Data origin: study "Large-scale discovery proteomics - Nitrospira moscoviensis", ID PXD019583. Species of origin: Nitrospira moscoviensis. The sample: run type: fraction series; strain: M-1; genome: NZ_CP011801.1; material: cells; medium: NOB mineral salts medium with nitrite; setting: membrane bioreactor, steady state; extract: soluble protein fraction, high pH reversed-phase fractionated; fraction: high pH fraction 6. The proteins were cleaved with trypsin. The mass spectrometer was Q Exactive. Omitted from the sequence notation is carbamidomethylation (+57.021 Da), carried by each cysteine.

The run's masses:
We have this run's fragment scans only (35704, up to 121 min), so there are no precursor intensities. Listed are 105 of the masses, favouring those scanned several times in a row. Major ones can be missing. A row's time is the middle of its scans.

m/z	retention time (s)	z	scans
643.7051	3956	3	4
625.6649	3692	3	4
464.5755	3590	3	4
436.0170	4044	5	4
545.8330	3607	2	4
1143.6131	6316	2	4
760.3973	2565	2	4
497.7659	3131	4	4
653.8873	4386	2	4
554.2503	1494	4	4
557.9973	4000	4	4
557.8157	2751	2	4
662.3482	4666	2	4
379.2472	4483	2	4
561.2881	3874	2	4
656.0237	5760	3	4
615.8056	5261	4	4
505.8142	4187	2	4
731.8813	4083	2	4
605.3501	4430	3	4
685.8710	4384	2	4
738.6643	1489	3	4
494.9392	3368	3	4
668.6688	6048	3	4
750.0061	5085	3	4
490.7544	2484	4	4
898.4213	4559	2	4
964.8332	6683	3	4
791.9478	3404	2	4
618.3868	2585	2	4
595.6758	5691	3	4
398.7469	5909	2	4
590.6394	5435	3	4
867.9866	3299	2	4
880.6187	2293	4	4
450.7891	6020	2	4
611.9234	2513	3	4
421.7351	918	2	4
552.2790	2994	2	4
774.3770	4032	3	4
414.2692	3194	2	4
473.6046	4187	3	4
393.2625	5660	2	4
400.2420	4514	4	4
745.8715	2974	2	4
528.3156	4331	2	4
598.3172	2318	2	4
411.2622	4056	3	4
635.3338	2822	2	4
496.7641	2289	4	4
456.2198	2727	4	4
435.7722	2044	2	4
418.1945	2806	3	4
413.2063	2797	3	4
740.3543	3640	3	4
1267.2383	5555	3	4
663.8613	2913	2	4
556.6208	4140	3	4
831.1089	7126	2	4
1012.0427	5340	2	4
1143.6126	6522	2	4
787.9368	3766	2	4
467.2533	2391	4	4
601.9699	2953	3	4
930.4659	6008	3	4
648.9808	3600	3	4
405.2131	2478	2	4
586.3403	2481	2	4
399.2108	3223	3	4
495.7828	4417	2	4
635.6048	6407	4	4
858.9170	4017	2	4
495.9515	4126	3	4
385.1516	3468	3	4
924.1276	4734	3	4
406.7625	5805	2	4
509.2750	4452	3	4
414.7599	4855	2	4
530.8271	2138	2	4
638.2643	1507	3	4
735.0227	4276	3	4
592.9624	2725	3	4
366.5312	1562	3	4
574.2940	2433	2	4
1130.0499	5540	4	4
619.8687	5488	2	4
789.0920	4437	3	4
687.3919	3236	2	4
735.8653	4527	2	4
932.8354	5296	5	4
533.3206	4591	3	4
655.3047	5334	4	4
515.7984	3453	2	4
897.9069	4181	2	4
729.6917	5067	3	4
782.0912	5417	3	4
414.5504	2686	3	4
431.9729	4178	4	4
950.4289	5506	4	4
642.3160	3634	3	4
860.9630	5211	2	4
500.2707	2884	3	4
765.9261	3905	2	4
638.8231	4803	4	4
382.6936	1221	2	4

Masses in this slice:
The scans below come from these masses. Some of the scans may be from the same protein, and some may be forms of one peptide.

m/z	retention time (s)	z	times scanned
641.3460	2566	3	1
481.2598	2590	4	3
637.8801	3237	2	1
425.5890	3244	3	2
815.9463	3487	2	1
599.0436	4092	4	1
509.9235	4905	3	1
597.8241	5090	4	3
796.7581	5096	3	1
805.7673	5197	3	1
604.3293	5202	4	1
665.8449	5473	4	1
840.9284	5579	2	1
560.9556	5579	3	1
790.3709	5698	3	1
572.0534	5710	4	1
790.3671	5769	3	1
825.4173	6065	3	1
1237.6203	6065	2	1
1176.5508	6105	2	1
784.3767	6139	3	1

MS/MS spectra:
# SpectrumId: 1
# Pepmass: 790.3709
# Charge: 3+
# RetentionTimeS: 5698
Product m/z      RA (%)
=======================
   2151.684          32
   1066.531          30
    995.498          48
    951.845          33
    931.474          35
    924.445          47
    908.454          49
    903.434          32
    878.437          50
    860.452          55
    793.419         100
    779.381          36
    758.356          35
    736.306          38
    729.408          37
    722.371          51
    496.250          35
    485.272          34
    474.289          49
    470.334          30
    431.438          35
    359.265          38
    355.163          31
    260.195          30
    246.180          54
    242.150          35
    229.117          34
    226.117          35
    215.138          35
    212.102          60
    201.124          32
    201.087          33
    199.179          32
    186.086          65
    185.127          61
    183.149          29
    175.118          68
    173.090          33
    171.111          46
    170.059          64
Fragment annotation: 260.195 [y2 +IK], 359.265 [y3 +V], 474.289 [y4 +D], 722.371 [y6 +TM(ox)], 793.419 [y7 +A], 924.445 [y8 +M], 995.498 [y9 +A], 229.117 [b2 +LD], 729.408 [y7-CH4SO], 860.452 [y8-CH4SO], 201.124 [a2], 186.086 [internal GAG], 242.150 [internal AGL]
Possible identities:
- LDGNIGCMVN(deam)GAGLAMATM(ox)DVIK picked at isotope +1 (70%)
- LDGN(deam)IGCMVNGAGLAMATM(ox)DVIK picked at isotope +1 (15%)

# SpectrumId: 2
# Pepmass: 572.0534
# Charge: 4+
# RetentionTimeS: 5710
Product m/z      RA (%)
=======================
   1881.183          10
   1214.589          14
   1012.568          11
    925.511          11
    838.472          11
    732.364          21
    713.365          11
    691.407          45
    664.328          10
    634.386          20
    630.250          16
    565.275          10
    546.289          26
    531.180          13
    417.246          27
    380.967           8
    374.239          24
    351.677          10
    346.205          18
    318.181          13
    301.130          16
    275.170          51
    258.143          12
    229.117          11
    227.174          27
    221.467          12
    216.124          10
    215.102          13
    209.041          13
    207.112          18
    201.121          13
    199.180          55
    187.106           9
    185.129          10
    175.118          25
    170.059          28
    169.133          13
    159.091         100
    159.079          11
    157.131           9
Fragment annotation: 275.170 [y2 +QK], 346.205 [y3 +A], 417.246 [y4 +A], 546.289 [y5 +E], 732.364 [y6 +W], 227.174 [b2 +LL], 258.143 [y2-NH3], 199.180 [a2], 157.131 [internal LA-CO], 185.129 [internal LA], 201.121 [internal EV-CO], 229.117 [internal EV], 159.091 [imm(W)]
Possible identities:
- LLADSGLKLEVADDLWEAAQK (90%)
Probably mixed in: VDDWNASSFGFLVGAK (3+, m/z 571.61): 215.102 [b2], 374.239 [y4], 630.250 [b5], 634.386 [y6], 691.407 [y7], 838.472 [y8], 925.511 [y9]

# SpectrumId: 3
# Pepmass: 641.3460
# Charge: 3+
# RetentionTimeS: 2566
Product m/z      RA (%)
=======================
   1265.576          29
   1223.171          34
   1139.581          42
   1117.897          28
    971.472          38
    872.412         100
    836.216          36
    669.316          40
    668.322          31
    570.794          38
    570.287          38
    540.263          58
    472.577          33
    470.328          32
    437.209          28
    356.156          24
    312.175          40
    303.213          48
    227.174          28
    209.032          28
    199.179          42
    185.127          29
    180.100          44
Fragment annotation: 540.263 [y5], 668.322 [y6 +Q], 872.412 [y8 +GF], 971.472 [y9 +V], 1139.581 [y11 +PA], 570.287 [y11²⁺], 227.174 [b2 +II], 199.179 [a2], 185.127 [internal AI]
Possible identities:
- IIKEAIDPAVGFQGHNGR (90%)

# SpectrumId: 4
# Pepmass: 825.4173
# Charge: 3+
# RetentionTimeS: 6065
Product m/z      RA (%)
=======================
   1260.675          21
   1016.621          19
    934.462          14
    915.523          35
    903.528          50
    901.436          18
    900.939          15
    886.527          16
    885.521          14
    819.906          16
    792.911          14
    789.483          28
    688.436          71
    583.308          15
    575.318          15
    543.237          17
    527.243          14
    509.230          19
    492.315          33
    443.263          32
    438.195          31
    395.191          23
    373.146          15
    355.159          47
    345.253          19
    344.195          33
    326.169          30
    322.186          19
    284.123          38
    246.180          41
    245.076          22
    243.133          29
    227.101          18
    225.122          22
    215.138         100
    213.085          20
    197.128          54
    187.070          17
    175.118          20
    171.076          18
Fragment annotation: 246.180 [y2 +VK], 345.253 [y3 +V], 492.315 [y4 +F], 688.436 [y6 +PV], 789.483 [y7 +T], 903.528 [y8 +N], 1016.621 [y9 +L], 1260.675 [y11 +DE], 243.133 [b2 +EI], 885.521 [y8-H2O], 443.263 [y8-H2O²⁺], 225.122 [b2-H2O], 326.169 [b3-H2O], 215.138 [a2], 187.070 [internal DA], 197.128 [internal PV], 213.085 [internal PD], 245.076 [internal DE], 284.123 [internal PDA], 344.195 [internal PVF], 355.159 [internal PDAA], 373.146 [internal WAD], 527.243 [internal PDAATA]
Possible identities:
- EITSPDAATAWADELNTPVFVVK (90%)

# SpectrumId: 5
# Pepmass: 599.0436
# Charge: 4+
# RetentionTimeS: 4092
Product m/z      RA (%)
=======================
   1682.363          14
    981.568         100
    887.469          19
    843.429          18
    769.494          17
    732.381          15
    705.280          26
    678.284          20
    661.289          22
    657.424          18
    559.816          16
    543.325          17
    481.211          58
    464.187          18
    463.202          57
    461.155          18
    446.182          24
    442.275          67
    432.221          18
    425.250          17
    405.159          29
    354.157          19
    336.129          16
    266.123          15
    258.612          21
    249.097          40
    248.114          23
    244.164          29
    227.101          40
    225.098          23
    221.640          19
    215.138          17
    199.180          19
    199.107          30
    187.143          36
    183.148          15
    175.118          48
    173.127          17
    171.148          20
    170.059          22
Fragment annotation: 175.118 [y1 +R], 442.275 [y4 +PLG], 221.640 [y4²⁺], 543.325 [y5 +T], 769.494 [y7 +LL], 981.568 [y9 +PD], 559.816 [y10²⁺ +H], 843.429 [y14²⁺], 266.123 [b2 +QH], 481.211 [b4 +SQ], 354.157 [b6²⁺ +PE], 425.250 [y4-NH3], 248.114 [b2-H2O], 249.097 [b2-NH3], 336.129 [b3-NH3], 463.202 [b4-H2O], 464.187 [b4-NH3], 187.143 [internal LT-CO], 199.107 [internal TP], 215.138 [internal LT], 225.098 [internal HS], 227.101 [internal PE], 405.159 [internal PFC], 461.155 [internal CYH], 705.280 [internal PFCYH]
Possible identities:
- QHSQPEPFCYHPDLLTPLGR picked at isotope +1 (90%)

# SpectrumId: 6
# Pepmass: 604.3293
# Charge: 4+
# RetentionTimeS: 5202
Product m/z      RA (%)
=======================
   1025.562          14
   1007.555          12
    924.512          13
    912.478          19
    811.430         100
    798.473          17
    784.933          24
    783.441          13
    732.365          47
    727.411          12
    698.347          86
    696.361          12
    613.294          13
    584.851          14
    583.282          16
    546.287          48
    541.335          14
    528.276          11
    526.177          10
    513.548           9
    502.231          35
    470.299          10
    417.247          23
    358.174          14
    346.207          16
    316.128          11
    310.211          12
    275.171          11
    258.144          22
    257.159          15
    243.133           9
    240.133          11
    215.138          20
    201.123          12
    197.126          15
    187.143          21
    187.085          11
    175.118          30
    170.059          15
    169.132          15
Fragment annotation: 275.171 [y2 +QK], 346.207 [y3 +A], 417.247 [y4 +A], 546.287 [y5 +E], 732.365 [y6 +W], 541.335 [b5], 798.473 [b8 +SGL], 584.851 [b11²⁺ +KLE], 727.411 [b14²⁺ +VAD], 784.933 [b15²⁺ +D], 257.159 [y2-H2O], 258.144 [y2-NH3], 528.276 [y5-H2O], 358.174 [y6-NH3²⁺], 169.132 [b3-H2O²⁺], 1025.562 [b19-H2O²⁺], 470.299 [internal KLEV]
Possible identities:
- KLLADSGLKLEVADDLWEAAQK picked at isotope +1 (90%)

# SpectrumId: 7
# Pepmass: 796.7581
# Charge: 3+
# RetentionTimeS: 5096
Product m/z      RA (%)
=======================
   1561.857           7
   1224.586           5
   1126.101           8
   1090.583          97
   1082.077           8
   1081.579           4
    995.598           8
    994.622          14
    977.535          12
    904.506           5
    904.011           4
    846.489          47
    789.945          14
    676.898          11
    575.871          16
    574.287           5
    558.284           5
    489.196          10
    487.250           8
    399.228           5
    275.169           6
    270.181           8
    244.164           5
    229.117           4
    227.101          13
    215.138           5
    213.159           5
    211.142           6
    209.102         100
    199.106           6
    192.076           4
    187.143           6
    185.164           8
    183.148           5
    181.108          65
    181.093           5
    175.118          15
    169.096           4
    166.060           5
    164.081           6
Fragment annotation: 175.118 [y1 +R], 575.871 [y11²⁺], 676.898 [y13²⁺ +SD], 789.945 [y15²⁺ +PE], 846.489 [y16²⁺ +L], 977.535 [y18²⁺ +FD], 1090.583 [y20²⁺ +PE], 1126.101 [y21²⁺ +A], 209.102 [b2 +HA], 1561.857 [y15-NH3], 1081.579 [y20-H2O²⁺], 1082.077 [y20-NH3²⁺], 181.108 [a2], 169.096 [internal AP], 183.148 [internal LP-CO], 199.106 [internal PE-CO], 211.142 [internal LP], 227.101 [internal PE], 229.117 [internal DL], 489.196 [internal PEFD]
Possible identities:
- HAPEFDLPESDRPILLAAIGAR (90%)

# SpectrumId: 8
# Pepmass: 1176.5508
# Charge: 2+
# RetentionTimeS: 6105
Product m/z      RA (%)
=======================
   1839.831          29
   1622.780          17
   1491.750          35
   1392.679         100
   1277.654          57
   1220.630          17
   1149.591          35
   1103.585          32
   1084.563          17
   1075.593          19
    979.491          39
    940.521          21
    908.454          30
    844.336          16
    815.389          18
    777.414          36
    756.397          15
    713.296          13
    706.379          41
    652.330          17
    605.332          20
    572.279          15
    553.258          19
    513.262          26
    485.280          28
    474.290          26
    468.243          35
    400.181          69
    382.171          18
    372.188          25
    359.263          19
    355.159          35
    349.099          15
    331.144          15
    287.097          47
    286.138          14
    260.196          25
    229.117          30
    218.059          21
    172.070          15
Fragment annotation: 260.196 [y2 +IK], 359.263 [y3 +V], 474.290 [y4 +D], 605.332 [y5 +M], 706.379 [y6 +T], 777.414 [y7 +A], 908.454 [y8 +M], 979.491 [y9 +A], 1149.591 [y11 +GL], 1220.630 [y12 +A], 1277.654 [y13 +G], 1392.679 [y14 +N(deam)], 1491.750 [y15 +V], 1622.780 [y16 +M], 1839.831 [y18 +GC], 229.117 [b2 +LD], 286.138 [b3 +G], 400.181 [b4 +N], 513.262 [b5 +I], 382.171 [b4-H2O], 553.258 [b6-NH3], 844.336 [b8-NH3], 372.188 [a4], 172.070 [internal GN], 218.059 [internal GC], 287.097 [internal DGN], 331.144 [internal IGC], 349.099 [internal GCM]
Possible identities:
- LDGNIGCMVN(deam)GAGLAMATMDVIK (99%)

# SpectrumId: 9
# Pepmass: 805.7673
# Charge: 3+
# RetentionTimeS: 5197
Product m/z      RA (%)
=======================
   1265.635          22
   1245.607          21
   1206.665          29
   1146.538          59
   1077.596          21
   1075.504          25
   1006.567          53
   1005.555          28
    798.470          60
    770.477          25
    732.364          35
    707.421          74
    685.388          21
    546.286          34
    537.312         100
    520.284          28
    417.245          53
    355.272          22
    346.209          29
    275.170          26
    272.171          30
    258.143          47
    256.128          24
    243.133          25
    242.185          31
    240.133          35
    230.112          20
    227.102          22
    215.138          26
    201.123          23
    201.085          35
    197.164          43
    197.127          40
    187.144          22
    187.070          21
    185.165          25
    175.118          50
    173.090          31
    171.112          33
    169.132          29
Fragment annotation: 275.170 [y2 +QK], 346.209 [y3 +A], 417.245 [y4 +A], 546.286 [y5 +E], 732.364 [y6 +W], 1075.504 [y9 +DDL], 1146.538 [y10 +A], 1245.607 [y11 +V], 242.185 [b2 +KL], 355.272 [b3 +L], 685.388 [b7], 798.470 [b8 +L], 258.143 [y2-NH3], 169.132 [b3-H2O²⁺], 770.477 [a8]
Possible identities:
- KLLADSGLKLEVADDLWEAAQK picked at isotope +2 (99%)

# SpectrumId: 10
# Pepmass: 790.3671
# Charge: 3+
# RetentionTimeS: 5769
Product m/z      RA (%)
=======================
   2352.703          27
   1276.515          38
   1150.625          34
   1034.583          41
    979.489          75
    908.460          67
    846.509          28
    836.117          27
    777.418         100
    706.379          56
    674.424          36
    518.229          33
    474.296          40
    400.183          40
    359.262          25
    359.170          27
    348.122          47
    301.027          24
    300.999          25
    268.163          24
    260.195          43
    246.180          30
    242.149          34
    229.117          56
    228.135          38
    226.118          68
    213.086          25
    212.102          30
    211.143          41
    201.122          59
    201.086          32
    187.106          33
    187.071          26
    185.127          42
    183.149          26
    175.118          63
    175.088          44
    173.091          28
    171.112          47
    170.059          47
Fragment annotation: 260.195 [y2 +IK], 359.262 [y3 +V], 474.296 [y4 +D], 706.379 [y6 +TM], 777.418 [y7 +A], 908.460 [y8 +M], 979.489 [y9 +A], 229.117 [b2 +LD], 400.183 [b4 +GN], 1276.515 [b13], 201.122 [a2], 242.149 [internal AGL], 348.122 [internal TMD]
Possible identities:
- LDGNIGCM(ox)VN(deam)GAGLAMATMDVIK picked at isotope +1 (90%)

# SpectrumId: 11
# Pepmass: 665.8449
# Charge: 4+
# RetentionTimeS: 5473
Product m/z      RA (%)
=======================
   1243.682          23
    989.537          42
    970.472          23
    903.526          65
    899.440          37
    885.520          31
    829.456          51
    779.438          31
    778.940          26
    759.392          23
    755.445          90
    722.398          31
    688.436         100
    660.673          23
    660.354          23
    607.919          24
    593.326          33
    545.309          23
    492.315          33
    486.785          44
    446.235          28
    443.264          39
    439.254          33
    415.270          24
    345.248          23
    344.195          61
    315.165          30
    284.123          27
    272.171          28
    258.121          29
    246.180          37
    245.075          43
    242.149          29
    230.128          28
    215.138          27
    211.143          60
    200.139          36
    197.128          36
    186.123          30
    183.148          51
Fragment annotation: 246.180 [y2 +VK], 345.248 [y3 +V], 492.315 [y4 +F], 688.436 [y6 +PV], 903.526 [y8 +NT], 759.392 [y13²⁺], 186.123 [b2 +GK], 315.165 [b3 +E], 899.440 [b9], 970.472 [b10 +A], 885.520 [y8-H2O], 443.264 [y8-H2O²⁺], 284.123 [internal PDA], 344.195 [internal PVF]
Possible identities:
- GKEITSPDAATAWADELNTPVFVVK picked at isotope +1 (90%)

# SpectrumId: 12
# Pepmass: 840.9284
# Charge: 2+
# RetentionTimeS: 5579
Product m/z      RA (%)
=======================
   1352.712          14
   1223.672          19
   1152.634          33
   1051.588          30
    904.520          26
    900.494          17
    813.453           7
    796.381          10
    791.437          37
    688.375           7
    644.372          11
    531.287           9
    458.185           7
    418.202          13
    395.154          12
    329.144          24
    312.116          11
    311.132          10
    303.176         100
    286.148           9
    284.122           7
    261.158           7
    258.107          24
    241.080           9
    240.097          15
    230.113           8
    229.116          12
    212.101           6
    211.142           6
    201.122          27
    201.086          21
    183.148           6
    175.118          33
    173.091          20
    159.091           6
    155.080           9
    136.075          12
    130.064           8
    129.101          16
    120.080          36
Fragment annotation: 175.118 [y1 +R], 303.176 [y2 +Q], 418.202 [y3 +D], 531.287 [y4 +L], 644.372 [y5 +L], 791.437 [y6 +F], 904.520 [y7 +I], 1051.588 [y8 +F], 1152.634 [y9 +T], 1223.672 [y10 +A], 1352.712 [y11 +E], 201.086 [b2 +AE], 329.144 [b3 +Q], 458.185 [b4 +E], 286.148 [y2-NH3], 311.132 [b3-H2O], 312.116 [b3-NH3], 173.091 [a2], 201.122 [internal LD-CO], 229.116 [internal LD], 230.113 [internal EQ-CO], 240.097 [internal EQ-H2O], 258.107 [internal EQ], 261.158 [internal FI], 120.080 [imm(F)]
Possible identities:
- AEQEATFIFLLDQR (99%)

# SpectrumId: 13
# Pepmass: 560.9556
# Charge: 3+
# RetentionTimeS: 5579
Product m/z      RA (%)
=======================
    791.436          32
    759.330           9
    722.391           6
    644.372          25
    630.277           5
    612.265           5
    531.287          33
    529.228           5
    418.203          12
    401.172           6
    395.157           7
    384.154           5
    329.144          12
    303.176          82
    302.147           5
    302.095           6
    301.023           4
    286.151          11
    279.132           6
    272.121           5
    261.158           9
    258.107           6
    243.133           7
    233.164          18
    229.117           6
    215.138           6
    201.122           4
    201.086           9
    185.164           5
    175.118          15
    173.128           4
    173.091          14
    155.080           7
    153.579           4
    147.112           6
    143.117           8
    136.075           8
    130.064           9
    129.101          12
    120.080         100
Same neutral mass as scan 12, at another charge and at about the same time. Shared peaks include scan 12's b2, b3, y1, y2, y3, y4, y5 and y6.
Fragment annotation: 175.118 [y1 +R], 303.176 [y2 +Q], 418.203 [y3 +D], 531.287 [y4 +L], 644.372 [y5 +L], 791.436 [y6 +F], 201.086 [b2 +AE], 329.144 [b3 +Q], 529.228 [b5 +EA], 630.277 [b6 +T], 286.151 [y2-NH3], 401.172 [y3-NH3], 612.265 [b6-H2O], 759.330 [b7-H2O], 173.091 [a2], 201.122 [internal LD-CO], 229.117 [internal LD], 233.164 [internal FI-CO], 258.107 [internal EQ], 261.158 [internal FI], 120.080 [imm(F)]
Possible identities:
- AEQEATFIFLLDQR (99%)

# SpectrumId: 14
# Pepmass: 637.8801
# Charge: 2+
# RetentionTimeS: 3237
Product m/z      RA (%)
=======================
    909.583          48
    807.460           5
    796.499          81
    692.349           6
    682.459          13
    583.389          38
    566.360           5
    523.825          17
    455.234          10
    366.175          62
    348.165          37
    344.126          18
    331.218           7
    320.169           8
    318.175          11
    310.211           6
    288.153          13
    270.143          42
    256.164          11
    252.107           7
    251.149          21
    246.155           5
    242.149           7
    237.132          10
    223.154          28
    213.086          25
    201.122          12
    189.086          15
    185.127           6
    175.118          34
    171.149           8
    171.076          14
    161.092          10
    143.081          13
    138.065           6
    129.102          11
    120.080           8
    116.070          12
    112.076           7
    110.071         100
Fragment annotation: 175.118 [y1 +R], 583.389 [y5], 682.459 [y6 +V], 796.499 [y7 +N], 909.583 [y8 +I], 523.825 [y9²⁺ +H], 366.175 [b3 +EVH], 566.360 [y5-NH3], 348.165 [b3-H2O], 201.122 [a2], 223.154 [internal HI-CO], 237.132 [internal VH], 251.149 [internal HI], 310.211 [internal VPL], 110.071 [imm(H)]
Possible identities:
- EVHINVPLVVR (99%)

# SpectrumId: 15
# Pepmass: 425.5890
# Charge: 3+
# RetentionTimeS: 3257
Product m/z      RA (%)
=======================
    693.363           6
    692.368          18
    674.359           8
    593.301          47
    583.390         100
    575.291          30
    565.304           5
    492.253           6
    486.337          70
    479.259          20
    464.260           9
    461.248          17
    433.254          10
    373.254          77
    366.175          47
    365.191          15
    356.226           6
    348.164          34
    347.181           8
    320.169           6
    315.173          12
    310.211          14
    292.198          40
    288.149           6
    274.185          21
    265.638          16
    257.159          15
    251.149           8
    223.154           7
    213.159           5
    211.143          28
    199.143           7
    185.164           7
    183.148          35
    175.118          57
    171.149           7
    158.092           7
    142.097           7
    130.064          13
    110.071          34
Same neutral mass as scan 14, in a different charge state and at about the same time. The peaks in common include scan 14's b3, y1 and y5.
Fragment annotation: 175.118 [y1 +R], 274.185 [y2 +V], 373.254 [y3 +V], 486.337 [y4 +L], 583.390 [y5 +P], 292.198 [y5²⁺], 366.175 [b3 +EVH], 479.259 [b4 +I], 593.301 [b5 +N], 692.368 [b6 +V], 158.092 [y1-NH3], 257.159 [y2-NH3], 356.226 [y3-NH3], 348.164 [b3-H2O], 461.248 [b4-H2O], 575.291 [b5-H2O], 288.149 [b5-H2O²⁺], 674.359 [b6-H2O], 565.304 [a5], 171.149 [internal VV-CO], 183.148 [internal PL-CO], 185.164 [internal LV-CO], 199.143 [internal VV], 211.143 [internal PL], 213.159 [internal LV], 223.154 [internal HI-CO], 251.149 [internal HI], 310.211 [internal VPL], 365.191 [internal HIN], 464.260 [internal VHIN], 110.071 [imm(H)]
Possible identities:
- EVHINVPLVVR (99%)

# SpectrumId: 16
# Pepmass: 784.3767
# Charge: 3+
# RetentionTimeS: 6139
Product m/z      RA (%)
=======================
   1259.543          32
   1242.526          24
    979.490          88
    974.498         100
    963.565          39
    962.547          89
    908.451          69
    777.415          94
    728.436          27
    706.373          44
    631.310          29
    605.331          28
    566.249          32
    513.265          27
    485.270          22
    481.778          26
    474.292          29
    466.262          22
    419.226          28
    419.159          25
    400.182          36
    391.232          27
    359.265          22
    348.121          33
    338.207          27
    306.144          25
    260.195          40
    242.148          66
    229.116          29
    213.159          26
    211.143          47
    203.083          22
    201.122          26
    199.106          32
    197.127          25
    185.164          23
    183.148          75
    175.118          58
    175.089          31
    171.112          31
Compared with scan 8, the neutral mass is about 0.98 Da lighter. Recurring here: that scan's y2, y3, y4, y5, y6, y7, y8 and y9.
Fragment annotation: 260.195 [y2 +IK], 359.265 [y3 +V], 474.292 [y4 +D], 605.331 [y5 +M], 706.373 [y6 +T], 777.415 [y7 +A], 908.451 [y8 +M], 979.490 [y9 +A], 229.116 [b2 +LD], 400.182 [b4 +GN], 513.265 [b5 +I], 1259.543 [b13], 1242.526 [b13-NH3], 201.122 [a2], 485.270 [a5], 242.148 [internal AGL], 348.121 [internal TMD], 419.159 [internal ATMD]
Possible identities:
- LDGNIGCMVNGAGLAMATMDVIK (99%)

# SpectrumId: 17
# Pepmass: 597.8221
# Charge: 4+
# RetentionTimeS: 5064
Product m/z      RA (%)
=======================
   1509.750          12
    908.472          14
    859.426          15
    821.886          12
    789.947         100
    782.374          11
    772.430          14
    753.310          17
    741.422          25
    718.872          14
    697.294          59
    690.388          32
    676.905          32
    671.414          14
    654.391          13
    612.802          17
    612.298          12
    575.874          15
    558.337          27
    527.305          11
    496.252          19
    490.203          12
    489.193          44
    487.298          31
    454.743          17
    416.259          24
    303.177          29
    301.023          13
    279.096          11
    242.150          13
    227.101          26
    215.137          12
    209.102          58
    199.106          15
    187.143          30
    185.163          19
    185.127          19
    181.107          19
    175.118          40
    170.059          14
Same neutral mass as scan 7, at another charge. Recurring here: that scan's b2, y1, y11²⁺, y13²⁺ and y15²⁺.
Fragment annotation: 175.118 [y1 +R], 303.177 [y3 +GA], 416.259 [y4 +I], 487.298 [y5 +A], 558.337 [y6 +A], 671.414 [y7 +L], 575.874 [y11²⁺], 676.905 [y13²⁺ +SD], 741.422 [y14²⁺ +E], 789.947 [y15²⁺ +P], 209.102 [b2 +HA], 697.294 [b6], 859.426 [b15²⁺], 654.391 [y7-NH3], 181.107 [a2], 185.127 [internal LA], 199.106 [internal PE-CO], 227.101 [internal PE], 242.150 [internal AIG], 489.193 [internal PEFD]
Possible identities:
- HAPEFDLPESDRPILLAAIGAR (99%)

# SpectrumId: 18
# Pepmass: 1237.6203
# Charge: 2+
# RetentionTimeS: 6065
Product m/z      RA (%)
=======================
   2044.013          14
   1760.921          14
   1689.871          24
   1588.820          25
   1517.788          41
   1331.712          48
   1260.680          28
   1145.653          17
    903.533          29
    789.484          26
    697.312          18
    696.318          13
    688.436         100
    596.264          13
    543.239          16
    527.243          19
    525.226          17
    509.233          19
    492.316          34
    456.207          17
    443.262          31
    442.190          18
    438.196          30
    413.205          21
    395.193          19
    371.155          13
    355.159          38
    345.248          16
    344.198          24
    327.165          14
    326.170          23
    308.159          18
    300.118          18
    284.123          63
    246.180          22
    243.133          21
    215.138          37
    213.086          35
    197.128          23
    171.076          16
The same neutral mass as scan 4, in a different charge state and at about the same time. Shared peaks include that scan's b2, y2, y3, y4, y6, y7, y8 and y11.
Fragment annotation: 246.180 [y2 +VK], 345.248 [y3 +V], 492.316 [y4 +F], 688.436 [y6 +PV], 789.484 [y7 +T], 903.533 [y8 +N], 1145.653 [y10 +EL], 1260.680 [y11 +D], 1331.712 [y12 +A], 1517.788 [y13 +W], 1588.820 [y14 +A], 1689.871 [y15 +T], 1760.921 [y16 +A], 2044.013 [y19 +PDA], 243.133 [b2 +EI], 326.170 [b3-H2O], 413.205 [b4-H2O], 696.318 [b7-H2O], 215.138 [a2], 197.128 [internal PV], 213.086 [internal PD], 284.123 [internal PDA], 300.118 [internal SPD], 344.198 [internal PVF], 355.159 [internal PDAA], 371.155 [internal SPDA], 443.262 [internal PVFV], 456.207 [internal PDAAT], 527.243 [internal PDAATA]
Possible identities:
- EITSPDAATAWADELNTPVFVVK (99%)

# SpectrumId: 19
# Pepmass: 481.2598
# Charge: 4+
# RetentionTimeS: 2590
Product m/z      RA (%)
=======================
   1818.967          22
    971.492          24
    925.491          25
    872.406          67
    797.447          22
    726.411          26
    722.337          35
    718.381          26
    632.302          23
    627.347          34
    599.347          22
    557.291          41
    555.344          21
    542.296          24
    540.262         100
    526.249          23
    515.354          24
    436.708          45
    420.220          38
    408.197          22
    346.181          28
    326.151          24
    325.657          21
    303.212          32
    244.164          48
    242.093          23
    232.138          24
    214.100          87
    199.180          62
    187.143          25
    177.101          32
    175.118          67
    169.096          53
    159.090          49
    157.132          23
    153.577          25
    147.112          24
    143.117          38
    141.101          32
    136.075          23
Fragment annotation: 175.118 [y1 +R], 232.138 [y2 +G], 346.181 [y3 +N], 540.262 [y5 +GH], 408.197 [y7²⁺ +FQ], 872.406 [y8 +G], 436.708 [y8²⁺], 555.344 [b5], 326.151 [y6-NH3²⁺], 199.180 [a2]
Possible identities:
- IIKEAIDPAVGFQGHNGR (90%)
Probably mixed in: RVEELVAQVSGTR (3+, m/z 481.93): 420.220 [y4], 627.347 [b5], 718.381 [y7], 726.411 [b6], 797.447 [b7]

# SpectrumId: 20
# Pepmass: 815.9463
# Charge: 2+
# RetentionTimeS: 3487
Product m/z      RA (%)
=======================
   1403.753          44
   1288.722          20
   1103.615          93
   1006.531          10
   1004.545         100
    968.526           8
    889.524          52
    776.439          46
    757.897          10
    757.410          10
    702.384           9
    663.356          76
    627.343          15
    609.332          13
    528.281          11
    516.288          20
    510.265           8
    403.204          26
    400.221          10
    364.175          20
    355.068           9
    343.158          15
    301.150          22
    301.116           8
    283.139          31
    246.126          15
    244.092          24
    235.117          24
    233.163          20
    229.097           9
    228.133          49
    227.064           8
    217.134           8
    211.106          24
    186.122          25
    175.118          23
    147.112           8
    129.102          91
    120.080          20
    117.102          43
Fragment annotation: 175.118 [y1 +R], 403.204 [y3 +NN], 516.288 [y4 +I], 663.356 [y5 +F], 776.439 [y6 +I], 889.524 [y7 +L], 1004.545 [y8 +D], 1103.615 [y9 +V], 1288.722 [y11 +GK], 1403.753 [y12 +D], 702.384 [y12²⁺], 228.133 [b2 +VQ], 343.158 [b3 +D], 528.281 [b5 +GK], 627.343 [b6 +V], 968.526 [b9 +DLI], 757.410 [y13-H2O²⁺], 757.897 [y13-NH3²⁺], 211.106 [b2-NH3], 510.265 [b5-H2O], 609.332 [b6-H2O], 186.122 [internal GK], 244.092 [internal QD], 301.150 [internal DGK], 400.221 [internal DGKV], 120.080 [imm(F)]
Possible identities:
- VQDGKVDLIFINNR (99%)

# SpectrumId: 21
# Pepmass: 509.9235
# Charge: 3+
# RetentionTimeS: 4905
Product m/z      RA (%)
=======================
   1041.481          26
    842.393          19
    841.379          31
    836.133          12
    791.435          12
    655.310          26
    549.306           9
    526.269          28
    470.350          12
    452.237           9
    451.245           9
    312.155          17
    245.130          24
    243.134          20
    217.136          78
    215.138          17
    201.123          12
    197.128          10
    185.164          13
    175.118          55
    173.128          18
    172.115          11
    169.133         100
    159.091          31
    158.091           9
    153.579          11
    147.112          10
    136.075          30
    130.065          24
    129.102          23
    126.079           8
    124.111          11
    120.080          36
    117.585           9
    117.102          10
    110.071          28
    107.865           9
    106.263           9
Fragment annotation: 175.118 [y1 +R], 526.269 [y4 +HVD], 655.310 [y5 +E], 245.130 [b2 +LM], 158.091 [y1-NH3], 217.136 [a2], 110.071 [imm(H)], 159.091 [imm(W)]
Possible identities:
- LMLESLWEHVDR (90%)

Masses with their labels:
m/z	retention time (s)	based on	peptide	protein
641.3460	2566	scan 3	IIKEAIDPAVGFQGHNGR	sucC
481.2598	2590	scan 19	IIKEAIDPAVGFQGHNGR	sucC
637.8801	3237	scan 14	EVHINVPLVVR	sucC
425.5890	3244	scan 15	EVHINVPLVVR	sucC
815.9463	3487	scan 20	VQDGKVDLIFINNR	Uncharacterized protein (A0A0K2G791)
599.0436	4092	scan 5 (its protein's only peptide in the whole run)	QHSQPEPFCYHPDLLTPLGR picked at isotope +1	Uncharacterized protein (A0A0K2GD88) (rests on one peptide)
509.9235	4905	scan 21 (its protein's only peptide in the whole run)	LMLESLWEHVDR	Uncharacterized protein (A0A0K2GCR6) (rests on one peptide)
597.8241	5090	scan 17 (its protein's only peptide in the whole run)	HAPEFDLPESDRPILLAAIGAR	Putative PIN domain protein (A0A0K2GF04) (rests on one peptide)
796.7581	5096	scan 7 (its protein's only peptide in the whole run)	HAPEFDLPESDRPILLAAIGAR	Putative PIN domain protein (A0A0K2GF04) (rests on one peptide)
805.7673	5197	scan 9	KLLADSGLKLEVADDLWEAAQK picked at isotope +2	sucC
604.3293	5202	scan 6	KLLADSGLKLEVADDLWEAAQK picked at isotope +1	sucC
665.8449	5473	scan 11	GKEITSPDAATAWADELNTPVFVVK picked at isotope +1	sucC
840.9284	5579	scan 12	AEQEATFIFLLDQR	Uncharacterized protein (A0A0K2G791)
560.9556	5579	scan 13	AEQEATFIFLLDQR	Uncharacterized protein (A0A0K2G791)
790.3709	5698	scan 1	LDGNIGCMVN(deam)GAGLAMATM(ox)DVIK picked at isotope +1 (uncertain)	sucC
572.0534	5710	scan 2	LLADSGLKLEVADDLWEAAQK	sucC
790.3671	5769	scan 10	LDGNIGCM(ox)VN(deam)GAGLAMATMDVIK picked at isotope +1	sucC
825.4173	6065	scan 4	EITSPDAATAWADELNTPVFVVK	sucC
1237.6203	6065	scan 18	EITSPDAATAWADELNTPVFVVK	sucC
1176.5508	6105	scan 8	LDGNIGCMVN(deam)GAGLAMATMDVIK	sucC
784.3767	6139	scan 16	LDGNIGCMVNGAGLAMATMDVIK	sucC

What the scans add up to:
- Scans 1, 2, 3, 4, 6, 8, 9, 10, 11, 14, 15, 16, 18 and 19: 7 peptides of Succinate--CoA ligase [ADP-forming] subunit beta (sucC, A0A0K2G945). These scans cover residues 22-46, 144-161, 258-280, 341-351 and 362-383 of its 392 residues.
- Scans 12, 13 and 20: 2 peptides of Uncharacterized protein (NITMOv2_0369, A0A0K2G791). These scans cover residues 74-87 and 98-111 of its 175 residues.